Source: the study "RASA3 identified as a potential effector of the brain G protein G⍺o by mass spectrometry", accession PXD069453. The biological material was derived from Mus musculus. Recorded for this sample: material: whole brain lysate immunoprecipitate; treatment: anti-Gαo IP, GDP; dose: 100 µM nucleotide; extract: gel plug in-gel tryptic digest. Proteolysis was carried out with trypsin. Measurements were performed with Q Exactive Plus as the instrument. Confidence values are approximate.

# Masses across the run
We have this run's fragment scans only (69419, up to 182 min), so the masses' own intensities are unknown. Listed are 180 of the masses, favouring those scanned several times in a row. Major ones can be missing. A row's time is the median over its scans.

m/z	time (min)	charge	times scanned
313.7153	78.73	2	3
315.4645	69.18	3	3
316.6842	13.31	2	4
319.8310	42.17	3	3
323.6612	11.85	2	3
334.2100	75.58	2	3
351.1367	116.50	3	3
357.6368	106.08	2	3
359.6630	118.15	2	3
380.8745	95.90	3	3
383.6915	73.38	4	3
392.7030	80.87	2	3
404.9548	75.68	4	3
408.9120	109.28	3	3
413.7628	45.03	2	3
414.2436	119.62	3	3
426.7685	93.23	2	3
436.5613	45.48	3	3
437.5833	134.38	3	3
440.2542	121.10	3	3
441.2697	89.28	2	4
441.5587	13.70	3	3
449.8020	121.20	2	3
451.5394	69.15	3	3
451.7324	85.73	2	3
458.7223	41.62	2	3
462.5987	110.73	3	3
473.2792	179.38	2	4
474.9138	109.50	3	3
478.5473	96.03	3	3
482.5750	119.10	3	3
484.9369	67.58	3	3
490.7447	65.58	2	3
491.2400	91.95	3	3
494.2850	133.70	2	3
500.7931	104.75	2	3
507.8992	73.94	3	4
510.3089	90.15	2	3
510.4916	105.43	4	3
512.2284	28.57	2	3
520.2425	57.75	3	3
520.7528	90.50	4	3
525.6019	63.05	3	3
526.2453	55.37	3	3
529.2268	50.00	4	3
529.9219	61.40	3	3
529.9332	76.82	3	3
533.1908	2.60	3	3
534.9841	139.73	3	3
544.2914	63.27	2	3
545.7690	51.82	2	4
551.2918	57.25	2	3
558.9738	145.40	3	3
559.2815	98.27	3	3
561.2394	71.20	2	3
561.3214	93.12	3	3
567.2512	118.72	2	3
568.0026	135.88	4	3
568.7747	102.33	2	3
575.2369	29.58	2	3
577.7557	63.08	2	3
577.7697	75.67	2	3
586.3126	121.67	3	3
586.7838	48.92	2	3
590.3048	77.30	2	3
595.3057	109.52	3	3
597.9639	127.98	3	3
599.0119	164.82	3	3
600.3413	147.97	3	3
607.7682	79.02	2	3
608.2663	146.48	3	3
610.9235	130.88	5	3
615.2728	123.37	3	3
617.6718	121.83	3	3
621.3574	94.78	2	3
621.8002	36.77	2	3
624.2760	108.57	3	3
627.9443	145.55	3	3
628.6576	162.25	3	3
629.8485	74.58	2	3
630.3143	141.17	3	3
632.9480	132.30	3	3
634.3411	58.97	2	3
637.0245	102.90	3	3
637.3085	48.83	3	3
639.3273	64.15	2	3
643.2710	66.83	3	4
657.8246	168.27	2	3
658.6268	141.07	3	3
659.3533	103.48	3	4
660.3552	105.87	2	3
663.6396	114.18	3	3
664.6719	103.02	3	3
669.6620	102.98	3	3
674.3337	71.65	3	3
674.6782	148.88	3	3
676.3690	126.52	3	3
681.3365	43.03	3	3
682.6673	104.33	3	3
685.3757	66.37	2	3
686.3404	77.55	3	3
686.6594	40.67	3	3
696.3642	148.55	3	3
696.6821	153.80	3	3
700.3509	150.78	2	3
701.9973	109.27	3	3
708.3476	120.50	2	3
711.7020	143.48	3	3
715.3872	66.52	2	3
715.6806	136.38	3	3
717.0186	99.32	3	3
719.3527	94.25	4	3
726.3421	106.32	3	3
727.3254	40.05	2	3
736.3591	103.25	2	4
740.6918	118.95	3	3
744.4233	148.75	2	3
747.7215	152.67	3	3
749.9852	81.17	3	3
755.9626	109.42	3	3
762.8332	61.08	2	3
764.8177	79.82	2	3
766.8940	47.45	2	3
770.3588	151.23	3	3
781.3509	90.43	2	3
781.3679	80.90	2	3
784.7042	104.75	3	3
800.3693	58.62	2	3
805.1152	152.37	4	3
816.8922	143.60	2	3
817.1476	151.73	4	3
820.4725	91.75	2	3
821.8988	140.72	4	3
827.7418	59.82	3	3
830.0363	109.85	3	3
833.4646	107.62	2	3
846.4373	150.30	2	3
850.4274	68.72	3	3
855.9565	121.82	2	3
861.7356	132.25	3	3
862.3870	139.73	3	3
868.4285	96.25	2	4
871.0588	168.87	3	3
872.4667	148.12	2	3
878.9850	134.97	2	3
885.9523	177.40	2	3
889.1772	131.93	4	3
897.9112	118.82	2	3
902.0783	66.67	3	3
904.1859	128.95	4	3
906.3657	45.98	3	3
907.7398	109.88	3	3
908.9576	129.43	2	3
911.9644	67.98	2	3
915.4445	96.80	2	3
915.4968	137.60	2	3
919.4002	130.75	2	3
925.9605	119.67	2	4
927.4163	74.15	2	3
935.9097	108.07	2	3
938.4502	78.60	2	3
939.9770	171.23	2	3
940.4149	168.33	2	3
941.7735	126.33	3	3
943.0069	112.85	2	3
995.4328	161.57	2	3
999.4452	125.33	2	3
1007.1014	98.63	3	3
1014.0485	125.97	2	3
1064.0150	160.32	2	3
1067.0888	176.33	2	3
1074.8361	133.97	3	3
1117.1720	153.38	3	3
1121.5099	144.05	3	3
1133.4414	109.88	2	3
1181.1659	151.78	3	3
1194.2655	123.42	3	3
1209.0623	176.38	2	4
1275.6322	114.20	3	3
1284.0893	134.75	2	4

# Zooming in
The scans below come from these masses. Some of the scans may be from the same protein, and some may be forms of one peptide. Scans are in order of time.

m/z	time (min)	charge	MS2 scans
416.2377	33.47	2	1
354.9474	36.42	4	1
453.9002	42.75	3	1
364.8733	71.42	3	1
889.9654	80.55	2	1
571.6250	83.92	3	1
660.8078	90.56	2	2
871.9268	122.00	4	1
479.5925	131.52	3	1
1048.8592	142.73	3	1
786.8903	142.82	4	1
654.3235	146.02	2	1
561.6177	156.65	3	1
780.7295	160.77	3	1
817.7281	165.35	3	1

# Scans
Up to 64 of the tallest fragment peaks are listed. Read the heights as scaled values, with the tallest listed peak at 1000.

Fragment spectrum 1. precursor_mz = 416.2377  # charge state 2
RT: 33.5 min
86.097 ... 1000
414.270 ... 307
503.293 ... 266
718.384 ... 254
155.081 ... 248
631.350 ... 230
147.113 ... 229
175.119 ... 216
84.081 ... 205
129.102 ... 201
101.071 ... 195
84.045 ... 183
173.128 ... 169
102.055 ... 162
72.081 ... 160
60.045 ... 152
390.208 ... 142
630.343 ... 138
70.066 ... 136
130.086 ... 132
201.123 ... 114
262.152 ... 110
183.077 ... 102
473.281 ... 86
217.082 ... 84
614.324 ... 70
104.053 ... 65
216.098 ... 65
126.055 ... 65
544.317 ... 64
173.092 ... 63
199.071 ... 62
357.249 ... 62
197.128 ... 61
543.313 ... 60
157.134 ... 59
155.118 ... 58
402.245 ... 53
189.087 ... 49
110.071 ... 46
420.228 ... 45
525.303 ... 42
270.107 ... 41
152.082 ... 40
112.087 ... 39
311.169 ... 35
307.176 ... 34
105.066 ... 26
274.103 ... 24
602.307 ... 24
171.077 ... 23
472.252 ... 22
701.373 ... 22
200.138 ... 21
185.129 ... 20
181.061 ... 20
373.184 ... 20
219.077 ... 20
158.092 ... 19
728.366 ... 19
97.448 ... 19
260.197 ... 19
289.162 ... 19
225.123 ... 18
Explained peaks: 86.097 is imm(L/I); 503.293 is y4; 718.384 is y6; 631.350 is y5; 175.119 is y1; 101.071 is imm(Q); 84.045 is imm(Q-NH3); 173.128 is a2; 60.045 is imm(S); 390.208 is y3; 201.123 is b2; 262.152 is y2; 614.324 is y5-NH3; 112.087 is imm(R-NH3); 311.169 is b3-H2O; 307.176 is y5-H2O 2+; 373.184 is y3-NH3; 158.092 is y1-NH3
Proposed peptide: LSQLQSR
Chance of being right: 0.99
Could also be: none
Protein: Spectrin beta chain (Sptbn2, Q68FG2)

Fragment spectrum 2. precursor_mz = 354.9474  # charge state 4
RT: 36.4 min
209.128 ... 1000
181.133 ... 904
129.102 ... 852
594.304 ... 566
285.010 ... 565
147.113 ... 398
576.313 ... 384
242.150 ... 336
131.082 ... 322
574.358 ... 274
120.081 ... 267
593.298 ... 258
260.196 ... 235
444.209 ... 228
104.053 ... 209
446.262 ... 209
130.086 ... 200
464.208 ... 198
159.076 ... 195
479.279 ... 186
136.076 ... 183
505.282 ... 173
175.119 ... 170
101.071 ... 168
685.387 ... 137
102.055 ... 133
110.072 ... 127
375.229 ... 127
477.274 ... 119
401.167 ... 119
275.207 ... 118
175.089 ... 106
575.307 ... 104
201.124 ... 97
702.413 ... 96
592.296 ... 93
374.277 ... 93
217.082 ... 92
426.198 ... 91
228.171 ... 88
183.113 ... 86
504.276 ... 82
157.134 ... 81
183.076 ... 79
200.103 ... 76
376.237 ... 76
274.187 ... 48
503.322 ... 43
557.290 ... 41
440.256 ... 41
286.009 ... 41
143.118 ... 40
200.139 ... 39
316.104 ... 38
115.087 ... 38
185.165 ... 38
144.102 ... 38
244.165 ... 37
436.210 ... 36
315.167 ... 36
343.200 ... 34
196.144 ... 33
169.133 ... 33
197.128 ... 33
Explained peaks: 129.102 is y1-H2O; 147.113 is y1; 574.358 is y5; 444.209 is b4; 130.086 is y1-NH3; 101.071 is imm(Q); 685.387 is y6-NH3; 102.055 is imm(E); 275.207 is y2; 702.413 is y6; 374.277 is y3; 426.198 is b4-H2O; 183.113 is b2-NH3; 503.322 is y4; 557.290 is b5; 200.139 is b2; 315.167 is b3; 343.200 is y6-NH3 2+
Proposed peptide: AKDELSAQAEVKK
Chance of being right: 0.99
Could also be: none
Protein: Spectrin beta chain (Sptbn2, Q68FG2)

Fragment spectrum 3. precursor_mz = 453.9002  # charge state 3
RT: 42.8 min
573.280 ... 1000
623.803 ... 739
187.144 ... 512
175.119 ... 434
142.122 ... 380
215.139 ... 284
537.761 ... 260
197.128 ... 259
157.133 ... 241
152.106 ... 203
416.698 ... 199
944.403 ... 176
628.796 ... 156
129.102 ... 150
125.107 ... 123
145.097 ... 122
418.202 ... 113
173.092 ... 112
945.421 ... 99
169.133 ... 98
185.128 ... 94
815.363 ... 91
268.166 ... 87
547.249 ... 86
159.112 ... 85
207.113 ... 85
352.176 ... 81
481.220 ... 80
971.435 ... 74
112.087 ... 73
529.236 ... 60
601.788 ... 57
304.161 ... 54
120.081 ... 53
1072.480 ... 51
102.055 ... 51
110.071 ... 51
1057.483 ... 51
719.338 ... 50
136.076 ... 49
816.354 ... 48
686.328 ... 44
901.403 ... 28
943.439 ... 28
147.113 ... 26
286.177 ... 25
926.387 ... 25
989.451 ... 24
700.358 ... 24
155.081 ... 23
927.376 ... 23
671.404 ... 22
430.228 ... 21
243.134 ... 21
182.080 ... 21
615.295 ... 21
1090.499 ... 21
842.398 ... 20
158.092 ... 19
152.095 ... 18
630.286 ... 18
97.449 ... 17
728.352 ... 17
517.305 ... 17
Explained peaks: 573.280 is y9 2+; 623.803 is y10 2+; 187.144 is a2; 175.119 is y1; 215.139 is b2; 537.761 is y8 2+; 197.128 is b2-H2O; 157.133 is int(AL-CO); 416.698 is y6 2+; 944.403 is y7-NH3; 145.097 is int(TA-CO); 418.202 is y3; 173.092 is int(TA); 185.128 is int(AL); 815.363 is y6-NH3; 268.166 is b3-H2O; 547.249 is y4; 352.176 is y5 2+; 481.220 is y7 2+; 112.087 is imm(R-NH3); 529.236 is y4-H2O; 304.161 is y2; 102.055 is imm(E); 1057.483 is y8-NH3; 286.177 is b3; 155.081 is int(TA-H2O); 243.134 is int(LE); 615.295 is y10-NH3 2+; 158.092 is y1-NH3
Proposed peptide: LTALEERENER
Chance of being right: 0.99
Could also be: none
Protein: Spectrin beta chain (Sptbn2, Q68FG2)

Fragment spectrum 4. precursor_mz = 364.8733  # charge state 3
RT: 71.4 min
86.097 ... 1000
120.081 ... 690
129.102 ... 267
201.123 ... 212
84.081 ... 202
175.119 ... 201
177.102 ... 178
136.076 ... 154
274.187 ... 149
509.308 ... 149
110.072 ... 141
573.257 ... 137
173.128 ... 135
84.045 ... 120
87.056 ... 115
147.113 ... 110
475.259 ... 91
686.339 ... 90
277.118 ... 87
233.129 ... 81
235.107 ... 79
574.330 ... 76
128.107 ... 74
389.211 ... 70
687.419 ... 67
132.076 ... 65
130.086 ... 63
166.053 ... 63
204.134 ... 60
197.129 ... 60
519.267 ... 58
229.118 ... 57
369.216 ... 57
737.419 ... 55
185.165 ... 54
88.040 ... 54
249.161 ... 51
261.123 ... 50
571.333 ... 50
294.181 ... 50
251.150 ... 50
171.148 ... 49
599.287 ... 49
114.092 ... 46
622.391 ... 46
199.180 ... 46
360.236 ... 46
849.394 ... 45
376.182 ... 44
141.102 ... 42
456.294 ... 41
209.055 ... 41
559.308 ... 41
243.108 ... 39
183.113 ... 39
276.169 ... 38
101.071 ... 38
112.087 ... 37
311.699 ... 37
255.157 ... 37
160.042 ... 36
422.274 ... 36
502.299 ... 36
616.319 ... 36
Explained peaks: 86.097 is imm(L/I); 120.081 is imm(F); 129.102 is y1-H2O; 84.081 is imm(K-NH3); 509.308 is y4; 84.045 is imm(Q-NH3); 87.056 is a1; 147.113 is y1; 130.086 is y1-NH3; 369.216 is y6 2+; 737.419 is y6; 88.040 is imm(D); 622.391 is y5; 243.108 is b2; 101.071 is imm(Q); 311.699 is y5 2+; 255.157 is y4 2+; 422.274 is y3
Proposed peptide: NQIDLSFKK
Chance of being right: 0.95
Could also be: none
Protein: Glomulin (Glmn, Q8BZM1)

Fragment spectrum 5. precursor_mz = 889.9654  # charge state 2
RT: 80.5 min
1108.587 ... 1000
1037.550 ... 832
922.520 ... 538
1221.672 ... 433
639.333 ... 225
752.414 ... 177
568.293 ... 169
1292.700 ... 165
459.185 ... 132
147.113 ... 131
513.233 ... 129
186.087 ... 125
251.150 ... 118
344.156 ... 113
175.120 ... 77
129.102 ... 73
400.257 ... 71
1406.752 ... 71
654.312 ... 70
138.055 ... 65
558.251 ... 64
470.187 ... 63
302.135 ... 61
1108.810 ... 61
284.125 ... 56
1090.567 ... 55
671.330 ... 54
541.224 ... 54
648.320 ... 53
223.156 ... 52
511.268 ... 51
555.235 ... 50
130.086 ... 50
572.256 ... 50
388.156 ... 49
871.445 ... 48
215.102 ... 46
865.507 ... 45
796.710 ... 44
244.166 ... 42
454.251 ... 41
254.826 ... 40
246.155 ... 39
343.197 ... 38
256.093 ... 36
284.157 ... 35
Explained peaks: 1108.587 is y12; 1037.550 is y11; 922.520 is y10; 1221.672 is y13; 639.333 is y7; 752.414 is y8; 568.293 is y6; 1292.700 is y14; 186.087 is int(AN); 344.156 is int(SANA); 175.120 is y1; 1406.752 is y15; 654.312 is b7-NH3; 558.251 is b6; 470.187 is b5-NH3; 302.135 is b3; 284.125 is b3-H2O; 671.330 is b7; 541.224 is b6-NH3; 511.268 is y5; 215.102 is b2; 865.507 is y9; 454.251 is y4; 246.155 is y2
Proposed peptide: VDSANALAN(+0.98)GLIAGGHAAR
Chance of being right: 0.99
Could also be: none
Protein: Spectrin beta chain (Sptbn2, Q68FG2)

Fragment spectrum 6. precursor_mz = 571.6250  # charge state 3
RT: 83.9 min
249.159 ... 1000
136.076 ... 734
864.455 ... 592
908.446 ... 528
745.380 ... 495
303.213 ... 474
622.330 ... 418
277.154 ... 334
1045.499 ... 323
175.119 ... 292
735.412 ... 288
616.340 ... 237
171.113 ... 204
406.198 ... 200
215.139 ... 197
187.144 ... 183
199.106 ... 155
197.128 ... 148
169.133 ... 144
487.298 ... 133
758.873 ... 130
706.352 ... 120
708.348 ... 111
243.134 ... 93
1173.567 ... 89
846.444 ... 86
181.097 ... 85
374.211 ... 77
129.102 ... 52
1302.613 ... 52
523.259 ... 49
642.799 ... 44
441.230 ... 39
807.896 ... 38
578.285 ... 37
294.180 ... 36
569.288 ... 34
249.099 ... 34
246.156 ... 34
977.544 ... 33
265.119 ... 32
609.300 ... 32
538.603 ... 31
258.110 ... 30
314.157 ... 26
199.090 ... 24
Explained peaks: 136.076 is imm(Y); 908.446 is y7; 745.380 is y6; 1045.499 is y8; 175.119 is y1; 616.340 is y5; 171.113 is int(PT-CO); 215.139 is int(TL); 187.144 is int(TL-CO); 199.106 is int(PT); 197.128 is b2; 169.133 is a2; 487.298 is y4; 758.873 is y12 2+; 706.352 is int(PTLEQH); 708.348 is y11 2+; 243.134 is int(LE); 1173.567 is y9; 181.097 is int(PT-H2O); 374.211 is y3; 1302.613 is y10; 523.259 is y8 2+; 642.799 is y10-H2O 2+; 578.285 is y9-H2O 2+; 246.156 is y2; 538.603 is y13 3+; 258.110 is int(EQ)
Proposed peptide: VPTLEQHYEELQAR
Chance of being right: 0.99
Could also be: none
Protein: Spectrin beta chain (Sptbn2, Q68FG2)
Likely interfering peptide: YIEIGFDKR/2 at m/z 570.81, with 277.154 is b2; 303.213 is y2; 406.198 is b3; 622.330 is y5; 735.412 is y6; 864.455 is y7; 977.544 is y8

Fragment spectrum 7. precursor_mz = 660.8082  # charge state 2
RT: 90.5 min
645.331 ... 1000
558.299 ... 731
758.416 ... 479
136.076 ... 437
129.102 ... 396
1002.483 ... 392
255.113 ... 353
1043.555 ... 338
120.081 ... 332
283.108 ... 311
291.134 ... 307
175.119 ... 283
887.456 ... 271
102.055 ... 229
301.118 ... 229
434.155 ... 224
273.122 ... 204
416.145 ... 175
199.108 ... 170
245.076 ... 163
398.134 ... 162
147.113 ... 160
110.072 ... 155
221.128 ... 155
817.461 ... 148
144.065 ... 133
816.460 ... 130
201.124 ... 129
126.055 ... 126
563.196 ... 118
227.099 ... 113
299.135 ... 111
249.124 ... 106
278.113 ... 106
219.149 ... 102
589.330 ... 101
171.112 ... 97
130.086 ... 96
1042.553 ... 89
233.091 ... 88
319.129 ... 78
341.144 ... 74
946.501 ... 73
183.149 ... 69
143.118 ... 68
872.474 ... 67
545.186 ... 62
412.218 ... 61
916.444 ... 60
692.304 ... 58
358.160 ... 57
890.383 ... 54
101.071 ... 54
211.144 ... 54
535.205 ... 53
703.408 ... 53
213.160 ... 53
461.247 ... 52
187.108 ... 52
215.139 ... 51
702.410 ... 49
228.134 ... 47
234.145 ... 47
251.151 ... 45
Explained peaks: 645.331 is y6; 558.299 is y5; 758.416 is y7; 1002.483 is y9; 120.081 is imm(F); 291.134 is a2; 175.119 is y1; 887.456 is y8; 102.055 is imm(E); 301.118 is b2-H2O; 434.155 is b3; 416.145 is b3-H2O; 245.076 is int(DE); 144.065 is a1; 201.124 is int(LS); 563.196 is b4; 319.129 is b2; 545.186 is b4-H2O; 358.160 is int(DEL); 101.071 is imm(Q); 535.205 is a4; 461.247 is y4
Proposed peptide: (+42.01)-EFDELSPSAQR
Chance of being right: 0.55
Could also be: none of these (0.45)
Protein: Sarcoplasmic/endoplasmic reticulum calcium ATPase 2 (Atp2a2, O55143), if the peptide is right

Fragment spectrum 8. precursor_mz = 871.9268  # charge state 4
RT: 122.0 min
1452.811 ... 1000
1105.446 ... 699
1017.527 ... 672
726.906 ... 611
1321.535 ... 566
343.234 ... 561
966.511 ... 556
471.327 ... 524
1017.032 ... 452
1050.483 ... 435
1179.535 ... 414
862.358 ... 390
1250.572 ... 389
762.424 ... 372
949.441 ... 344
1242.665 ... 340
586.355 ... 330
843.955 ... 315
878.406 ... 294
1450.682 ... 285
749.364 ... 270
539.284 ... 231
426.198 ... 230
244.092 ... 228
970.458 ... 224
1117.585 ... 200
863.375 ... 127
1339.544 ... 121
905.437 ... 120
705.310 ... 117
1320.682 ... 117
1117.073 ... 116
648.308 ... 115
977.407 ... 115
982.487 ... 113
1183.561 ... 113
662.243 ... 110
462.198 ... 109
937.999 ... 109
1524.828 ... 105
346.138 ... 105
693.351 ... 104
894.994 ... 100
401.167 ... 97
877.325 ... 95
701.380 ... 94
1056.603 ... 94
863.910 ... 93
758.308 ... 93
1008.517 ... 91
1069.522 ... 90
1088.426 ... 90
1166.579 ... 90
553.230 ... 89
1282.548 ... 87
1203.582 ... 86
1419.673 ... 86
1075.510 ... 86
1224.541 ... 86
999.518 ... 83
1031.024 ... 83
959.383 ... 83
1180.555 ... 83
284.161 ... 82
Explained peaks: 1452.811 is y13; 1105.446 is b10; 1017.527 is y19 2+ 13C; 726.906 is y13 2+; 1321.535 is b12-H2O; 343.234 is y3; 966.511 is y18 2+; 471.327 is y4; 1017.032 is y19 2+; 862.358 is b8; 762.424 is y14 2+; 1242.665 is y11; 586.355 is y5; 843.955 is y15 2+; 244.092 is int(NE); 1339.544 is b12; 662.243 is b6; 462.198 is int(TC(+57.02)SL); 937.999 is y17 2+; 401.167 is b4; 701.380 is y6; 1056.603 is y9; 1008.517 is y19-NH3 2+; 1088.426 is b10-NH3; 959.383 is b9-NH3
Proposed peptide: VEGDTC(+57.02)SLNEFSITGSTYAPIGEVQKDDKPVK
Chance of being right: 0.99
Could also be: none
Protein: Sarcoplasmic/endoplasmic reticulum calcium ATPase 2 (Atp2a2, O55143)
Likely interfering peptide: GTEAKPGQSNPVSIAETAETC(+57.02)IAER/3 at m/z 872.76, with 648.308 is y5; 749.364 is y6; 878.406 is y7; 949.441 is y8; 970.458 is b10; 1050.483 is y9; 1166.579 is b12; 1179.535 is y10; 1250.572 is y11; 1450.682 is y13

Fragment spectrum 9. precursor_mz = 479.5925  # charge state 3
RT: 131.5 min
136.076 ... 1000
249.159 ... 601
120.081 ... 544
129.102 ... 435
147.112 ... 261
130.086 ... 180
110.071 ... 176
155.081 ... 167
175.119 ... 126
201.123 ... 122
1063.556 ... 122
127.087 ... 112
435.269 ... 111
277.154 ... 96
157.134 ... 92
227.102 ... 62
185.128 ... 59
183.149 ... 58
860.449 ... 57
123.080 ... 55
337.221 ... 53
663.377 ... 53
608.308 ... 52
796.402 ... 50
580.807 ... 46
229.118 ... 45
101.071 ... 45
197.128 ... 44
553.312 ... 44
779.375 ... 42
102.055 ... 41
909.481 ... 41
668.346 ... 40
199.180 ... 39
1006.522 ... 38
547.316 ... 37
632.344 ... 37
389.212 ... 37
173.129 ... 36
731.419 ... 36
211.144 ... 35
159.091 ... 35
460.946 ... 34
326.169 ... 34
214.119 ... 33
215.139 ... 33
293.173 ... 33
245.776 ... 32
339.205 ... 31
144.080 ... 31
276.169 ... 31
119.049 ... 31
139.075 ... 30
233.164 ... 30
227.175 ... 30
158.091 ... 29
Explained peaks: 136.076 is imm(Y); 249.159 is a2; 120.081 is imm(F); 129.102 is y1-H2O; 147.112 is y1; 130.086 is y1-NH3; 155.081 is int(PG); 1063.556 is y9; 127.087 is int(PG-CO); 277.154 is b2; 183.149 is int(LP-CO); 796.402 is y6; 580.807 is y10 2+; 101.071 is imm(Q); 553.312 is y4; 779.375 is y6-NH3; 909.481 is y7; 668.346 is y5; 1006.522 is y8; 211.144 is int(LP); 276.169 is int(FK)
Proposed peptide: YLPGPLQDMFKK
Chance of being right: 0.99
Could also be: none
Protein: Complexin-1 (Cplx1, P63040) (or a close relative)

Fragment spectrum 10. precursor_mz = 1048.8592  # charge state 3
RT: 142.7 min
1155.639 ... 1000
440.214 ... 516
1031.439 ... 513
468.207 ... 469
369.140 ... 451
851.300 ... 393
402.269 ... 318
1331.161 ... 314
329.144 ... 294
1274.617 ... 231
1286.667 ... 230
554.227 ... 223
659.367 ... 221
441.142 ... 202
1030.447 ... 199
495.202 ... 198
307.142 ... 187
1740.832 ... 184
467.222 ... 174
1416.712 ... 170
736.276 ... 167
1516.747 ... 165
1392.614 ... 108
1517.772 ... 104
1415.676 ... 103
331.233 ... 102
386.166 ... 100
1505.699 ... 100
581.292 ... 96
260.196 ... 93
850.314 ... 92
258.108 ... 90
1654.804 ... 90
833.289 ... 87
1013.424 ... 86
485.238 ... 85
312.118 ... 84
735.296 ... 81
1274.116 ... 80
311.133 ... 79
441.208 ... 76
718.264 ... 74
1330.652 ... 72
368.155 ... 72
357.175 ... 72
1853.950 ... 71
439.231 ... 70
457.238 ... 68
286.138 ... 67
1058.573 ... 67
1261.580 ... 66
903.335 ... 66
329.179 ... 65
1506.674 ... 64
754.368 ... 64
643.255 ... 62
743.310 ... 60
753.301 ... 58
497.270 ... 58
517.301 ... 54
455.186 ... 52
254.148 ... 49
Explained peaks: 1155.639 is y12; 468.207 is b5-NH3; 369.140 is b4-NH3; 402.269 is y4; 329.144 is b3; 1274.617 is y24 2+ 13C; 1286.667 is y13; 659.367 is y7; 1740.832 is y17; 467.222 is b5-H2O; 1516.747 is y15; 331.233 is y3; 386.166 is b4; 581.292 is b6-NH3; 260.196 is y2; 258.108 is int(QE); 485.238 is b5; 312.118 is b3-NH3; 1274.116 is y24 2+; 311.133 is b3-H2O; 1330.652 is y25 2+; 368.155 is b4-H2O; 357.175 is int(AEGV); 1853.950 is y18; 439.231 is int(LSHT); 457.238 is a5; 286.138 is int(EGV); 1058.573 is y11; 754.368 is b8-H2O; 497.270 is int(PGTLQ); 517.301 is y5; 455.186 is int(SHTE)
Proposed peptide: QAEGVLSSQEYVLSHTEMPGTLQAADAAIK
Chance of being right: 0.99
Could also be: none
Protein: Spectrin beta chain (Sptbn2, Q68FG2)

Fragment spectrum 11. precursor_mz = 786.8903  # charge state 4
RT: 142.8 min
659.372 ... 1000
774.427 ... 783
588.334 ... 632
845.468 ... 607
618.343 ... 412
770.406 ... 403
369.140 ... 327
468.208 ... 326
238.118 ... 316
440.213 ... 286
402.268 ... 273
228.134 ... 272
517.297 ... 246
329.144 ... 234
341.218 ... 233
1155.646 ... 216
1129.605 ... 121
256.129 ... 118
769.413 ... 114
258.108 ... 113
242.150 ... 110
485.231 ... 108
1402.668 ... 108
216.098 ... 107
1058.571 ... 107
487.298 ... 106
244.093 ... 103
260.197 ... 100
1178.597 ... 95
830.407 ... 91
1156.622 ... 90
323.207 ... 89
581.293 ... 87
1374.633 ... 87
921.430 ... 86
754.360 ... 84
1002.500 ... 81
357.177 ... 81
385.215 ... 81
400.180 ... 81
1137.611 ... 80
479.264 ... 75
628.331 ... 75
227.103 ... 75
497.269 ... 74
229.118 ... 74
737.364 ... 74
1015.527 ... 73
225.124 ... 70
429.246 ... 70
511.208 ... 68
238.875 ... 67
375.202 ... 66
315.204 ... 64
The same neutral mass as scan 10, in a different charge state and at about the same time. The peaks in common include scan 10's b3, b5, y2, y4, y5, y7, y11 and y12.
Explained peaks: 659.372 is y7; 588.334 is y6; 770.406 is y8-NH3; 369.140 is b4-NH3; 468.208 is b5-NH3; 238.118 is int(PGT-H2O); 402.268 is y4; 517.297 is y5; 329.144 is b3; 1155.646 is y12; 256.129 is int(PGT); 769.413 is y8-H2O; 258.108 is int(QE); 242.150 is int(LQ); 485.231 is b5; 216.098 is int(SQ); 1058.571 is y11; 260.197 is y2; 1178.597 is y22-NH3 2+; 581.293 is b6-NH3; 921.430 is b17-NH3 2+; 754.360 is b8-H2O; 357.177 is int(AEGV); 385.215 is y8-H2O 2+; 1137.611 is y12-H2O; 497.269 is int(PGTLQ)
Proposed peptide: QAEGVLSSQEYVLSHTEMPGTLQAADAAIK
Chance of being right: 0.90
Could also be: none
Protein: Spectrin beta chain (Sptbn2, Q68FG2)

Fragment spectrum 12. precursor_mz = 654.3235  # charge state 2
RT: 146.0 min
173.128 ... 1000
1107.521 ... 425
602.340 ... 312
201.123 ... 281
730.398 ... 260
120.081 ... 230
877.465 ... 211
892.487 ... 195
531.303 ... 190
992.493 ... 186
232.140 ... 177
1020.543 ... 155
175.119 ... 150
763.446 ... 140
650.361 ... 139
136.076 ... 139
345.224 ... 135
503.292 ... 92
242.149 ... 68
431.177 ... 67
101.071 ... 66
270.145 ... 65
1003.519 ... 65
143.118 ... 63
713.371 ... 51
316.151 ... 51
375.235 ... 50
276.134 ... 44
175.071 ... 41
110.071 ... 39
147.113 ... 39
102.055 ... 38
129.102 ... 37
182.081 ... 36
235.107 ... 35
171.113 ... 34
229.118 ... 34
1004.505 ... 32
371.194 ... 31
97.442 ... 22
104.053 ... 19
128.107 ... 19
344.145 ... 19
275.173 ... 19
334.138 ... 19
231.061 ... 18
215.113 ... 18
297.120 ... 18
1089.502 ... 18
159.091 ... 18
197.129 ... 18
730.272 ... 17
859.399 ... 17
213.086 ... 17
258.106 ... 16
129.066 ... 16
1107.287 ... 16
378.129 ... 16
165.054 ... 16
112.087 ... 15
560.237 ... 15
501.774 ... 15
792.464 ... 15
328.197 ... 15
Explained peaks: 173.128 is a2; 1107.521 is y9; 602.340 is y5; 201.123 is b2; 730.398 is y6; 120.081 is imm(F); 877.465 is y7; 531.303 is y4; 992.493 is y8; 232.140 is y2; 175.119 is y1; 345.224 is y3; 431.177 is b4; 101.071 is imm(Q); 143.118 is int(LG-CO); 713.371 is y6-NH3; 316.151 is b3; 276.134 is int(FQ); 171.113 is int(LG); 229.118 is int(LD); 344.145 is int(LDD); 231.061 is int(DD); 215.113 is y2-NH3; 1089.502 is y9-H2O; 159.091 is imm(W); 378.129 is int(DDF); 112.087 is imm(R-NH3); 560.237 is b5-H2O; 328.197 is y3-NH3
Proposed peptide: SLDDFQAWLGR
Chance of being right: 0.99
Could also be: none
Protein: Spectrin beta chain (Sptbn2, Q68FG2)
Likely interfering peptide: SSIQELFQSIR/2 at m/z 654.35, with 175.071 is b2; 375.235 is y3; 503.292 is y4; 650.361 is y5; 763.446 is y6; 892.487 is y7; 1020.543 is y8

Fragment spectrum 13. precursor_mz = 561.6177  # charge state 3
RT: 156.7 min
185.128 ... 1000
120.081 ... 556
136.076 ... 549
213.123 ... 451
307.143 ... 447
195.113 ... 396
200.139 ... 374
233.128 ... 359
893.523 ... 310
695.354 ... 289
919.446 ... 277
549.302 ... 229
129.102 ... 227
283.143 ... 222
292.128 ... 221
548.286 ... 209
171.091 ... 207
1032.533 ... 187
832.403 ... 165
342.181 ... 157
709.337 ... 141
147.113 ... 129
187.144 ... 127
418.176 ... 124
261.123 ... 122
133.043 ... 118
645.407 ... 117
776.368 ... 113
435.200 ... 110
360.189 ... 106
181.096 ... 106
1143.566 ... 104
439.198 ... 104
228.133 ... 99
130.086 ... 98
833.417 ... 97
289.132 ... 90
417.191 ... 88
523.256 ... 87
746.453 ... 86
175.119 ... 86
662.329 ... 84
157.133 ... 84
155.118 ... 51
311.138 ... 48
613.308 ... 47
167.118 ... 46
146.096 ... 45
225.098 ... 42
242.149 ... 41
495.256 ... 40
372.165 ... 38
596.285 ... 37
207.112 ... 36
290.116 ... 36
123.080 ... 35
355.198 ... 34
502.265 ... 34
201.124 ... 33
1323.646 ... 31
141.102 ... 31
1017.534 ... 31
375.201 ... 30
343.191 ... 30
Explained peaks: 185.128 is a2; 120.081 is imm(F); 136.076 is imm(Y); 213.123 is b2; 307.143 is y2; 195.113 is b2-H2O; 695.354 is y5; 919.446 is y7; 129.102 is y1-H2O; 283.143 is int(FY-CO); 292.128 is int(YQ); 548.286 is y4; 1032.533 is y8; 832.403 is y6; 342.181 is b3-H2O; 147.113 is y1; 418.176 is y3-NH3; 133.043 is imm(C(cam)); 435.200 is y3; 360.189 is b3; 1143.566 is y9-NH3; 439.198 is int(FYQ); 130.086 is y1-NH3; 833.417 is b7-H2O; 289.132 is y2-H2O; 417.191 is y3-H2O; 523.256 is b4; 662.329 is y10 2+; 311.138 is int(FY); 225.098 is int(SH); 242.149 is int(QL); 495.256 is a4; 372.165 is int(SHF); 290.116 is y2-NH3; 201.124 is int(LS); 1323.646 is y10
Proposed peptide: (+26.02)-VSFYQLSHFLQC(+57.02)K
Chance of being right: 0.85
Could also be: none of these (0.15)
Protein: Sarcoplasmic/endoplasmic reticulum calcium ATPase 2 (Atp2a2, O55143)

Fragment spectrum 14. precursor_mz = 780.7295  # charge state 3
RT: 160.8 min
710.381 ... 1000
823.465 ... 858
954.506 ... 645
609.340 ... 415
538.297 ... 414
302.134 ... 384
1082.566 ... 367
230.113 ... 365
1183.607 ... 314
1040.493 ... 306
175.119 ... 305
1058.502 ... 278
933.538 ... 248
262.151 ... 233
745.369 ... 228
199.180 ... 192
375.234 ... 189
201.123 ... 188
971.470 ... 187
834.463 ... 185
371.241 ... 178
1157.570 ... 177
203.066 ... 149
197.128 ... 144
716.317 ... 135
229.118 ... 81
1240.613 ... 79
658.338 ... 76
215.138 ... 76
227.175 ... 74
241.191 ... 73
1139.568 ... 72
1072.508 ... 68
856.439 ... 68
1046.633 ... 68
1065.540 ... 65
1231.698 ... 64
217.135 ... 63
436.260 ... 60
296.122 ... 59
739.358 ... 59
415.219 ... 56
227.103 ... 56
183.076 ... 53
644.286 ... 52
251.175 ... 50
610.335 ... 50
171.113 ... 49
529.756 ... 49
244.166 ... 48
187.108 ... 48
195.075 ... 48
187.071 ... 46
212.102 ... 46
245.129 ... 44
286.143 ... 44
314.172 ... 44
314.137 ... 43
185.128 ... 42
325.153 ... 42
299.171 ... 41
Explained peaks: 710.381 is y6; 823.465 is y7; 954.506 is y8; 609.340 is y5; 538.297 is y4; 302.134 is b3; 1082.566 is y9; 230.113 is int(TQ); 1183.607 is y10; 1040.493 is b10-H2O; 175.119 is y1; 1058.502 is b10; 262.151 is y2; 745.369 is b7; 375.234 is y3; 201.123 is int(VT); 971.470 is b9; 1157.570 is b11; 203.066 is b2; 197.128 is int(LT-H2O); 1240.613 is b12-H2O; 658.338 is b6; 215.138 is int(LT); 1065.540 is y9-NH3; 217.135 is int(ML-CO); 415.219 is b4; 227.103 is int(PE); 529.756 is b10 2+; 187.108 is int(SV); 212.102 is int(TQ-H2O); 245.129 is int(ML)
Proposed peptide: SDVLKDSPESVTQMLTAYLSR
Chance of being right: 0.99
Could also be: none
Protein: Rho GTPase-activating protein 32 (Arhgap32, Q811P8)

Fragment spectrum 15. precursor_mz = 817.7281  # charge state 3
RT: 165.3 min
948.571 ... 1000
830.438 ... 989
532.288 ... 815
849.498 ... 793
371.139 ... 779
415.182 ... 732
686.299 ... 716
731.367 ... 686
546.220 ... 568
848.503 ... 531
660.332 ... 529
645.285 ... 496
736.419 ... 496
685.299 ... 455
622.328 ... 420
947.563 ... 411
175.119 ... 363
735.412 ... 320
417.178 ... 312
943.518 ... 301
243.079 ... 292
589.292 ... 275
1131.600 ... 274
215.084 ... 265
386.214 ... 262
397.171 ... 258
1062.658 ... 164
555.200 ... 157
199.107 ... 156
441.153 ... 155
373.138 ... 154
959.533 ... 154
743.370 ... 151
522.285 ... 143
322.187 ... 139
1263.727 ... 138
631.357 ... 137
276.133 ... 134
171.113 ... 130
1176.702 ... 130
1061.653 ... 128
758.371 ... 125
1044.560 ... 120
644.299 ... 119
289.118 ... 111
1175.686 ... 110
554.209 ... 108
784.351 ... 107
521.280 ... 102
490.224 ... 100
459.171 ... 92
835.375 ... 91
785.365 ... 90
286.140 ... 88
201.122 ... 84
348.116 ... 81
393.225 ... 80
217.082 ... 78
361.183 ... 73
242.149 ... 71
Explained peaks: 830.438 is y8; 415.182 is b4; 731.367 is y7; 546.220 is b5; 660.332 is y6; 645.285 is b6; 175.119 is y1; 943.518 is y9; 589.292 is y5; 1131.600 is y11; 397.171 is b4-H2O; 199.107 is b2; 171.113 is a2; 758.371 is b7; 1044.560 is y10; 490.224 is y4; 286.140 is b3; 361.183 is y3; 242.149 is int(VAA)
Proposed peptide: (+26.02)-TASEMVLADDNFSTIVAAVEEGR
Chance of being right: 0.90
Could also be: none
Protein: Sarcoplasmic/endoplasmic reticulum calcium ATPase 2 (Atp2a2, O55143) (or a close relative)

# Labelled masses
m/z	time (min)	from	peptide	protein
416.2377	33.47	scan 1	LSQLQSR	Sptbn2
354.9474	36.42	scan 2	AKDELSAQAEVKK	Sptbn2
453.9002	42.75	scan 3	LTALEERENER	Sptbn2
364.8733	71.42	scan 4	NQIDLSFKK	Glmn
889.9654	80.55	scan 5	VDSANALAN(+0.98)GLIAGGHAAR	Sptbn2
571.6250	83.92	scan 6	VPTLEQHYEELQAR	Sptbn2
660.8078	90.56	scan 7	(+42.01)-EFDELSPSAQR (uncertain)	Atp2a2, if the peptide is right
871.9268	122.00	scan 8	VEGDTC(+57.02)SLNEFSITGSTYAPIGEVQKDDKPVK	Atp2a2
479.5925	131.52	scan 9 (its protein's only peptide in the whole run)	YLPGPLQDMFKK	Cplx1 (or a close relative) (rests on one peptide)
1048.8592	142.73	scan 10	QAEGVLSSQEYVLSHTEMPGTLQAADAAIK	Sptbn2
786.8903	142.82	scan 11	QAEGVLSSQEYVLSHTEMPGTLQAADAAIK	Sptbn2
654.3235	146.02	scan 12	SLDDFQAWLGR	Sptbn2
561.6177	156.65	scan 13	(+26.02)-VSFYQLSHFLQC(+57.02)K	Atp2a2
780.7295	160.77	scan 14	SDVLKDSPESVTQMLTAYLSR	Arhgap32
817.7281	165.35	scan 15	(+26.02)-TASEMVLADDNFSTIVAAVEEGR	Atp2a2 (or a close relative)

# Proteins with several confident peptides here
- Scans 1, 2, 3, 5, 6, 10, 11 and 12: 7 peptides of Spectrin beta chain (Sptbn2, Q68FG2). These scans cover residues 827-840, 1073-1083, 1183-1212, 1617-1629, 1751-1769, 1988-1994 and 2075-2085 of its 2388 residues.
- Scans 8, 13 and 15: 3 peptides of Sarcoplasmic/endoplasmic reticulum calcium ATPase 2 (Atp2a2, O55143). These scans cover residues 372-403, 728-750 and 864-876 of its 1044 residues. 1 of the peptides could also come from a close relative. Scan 7 may belong here too.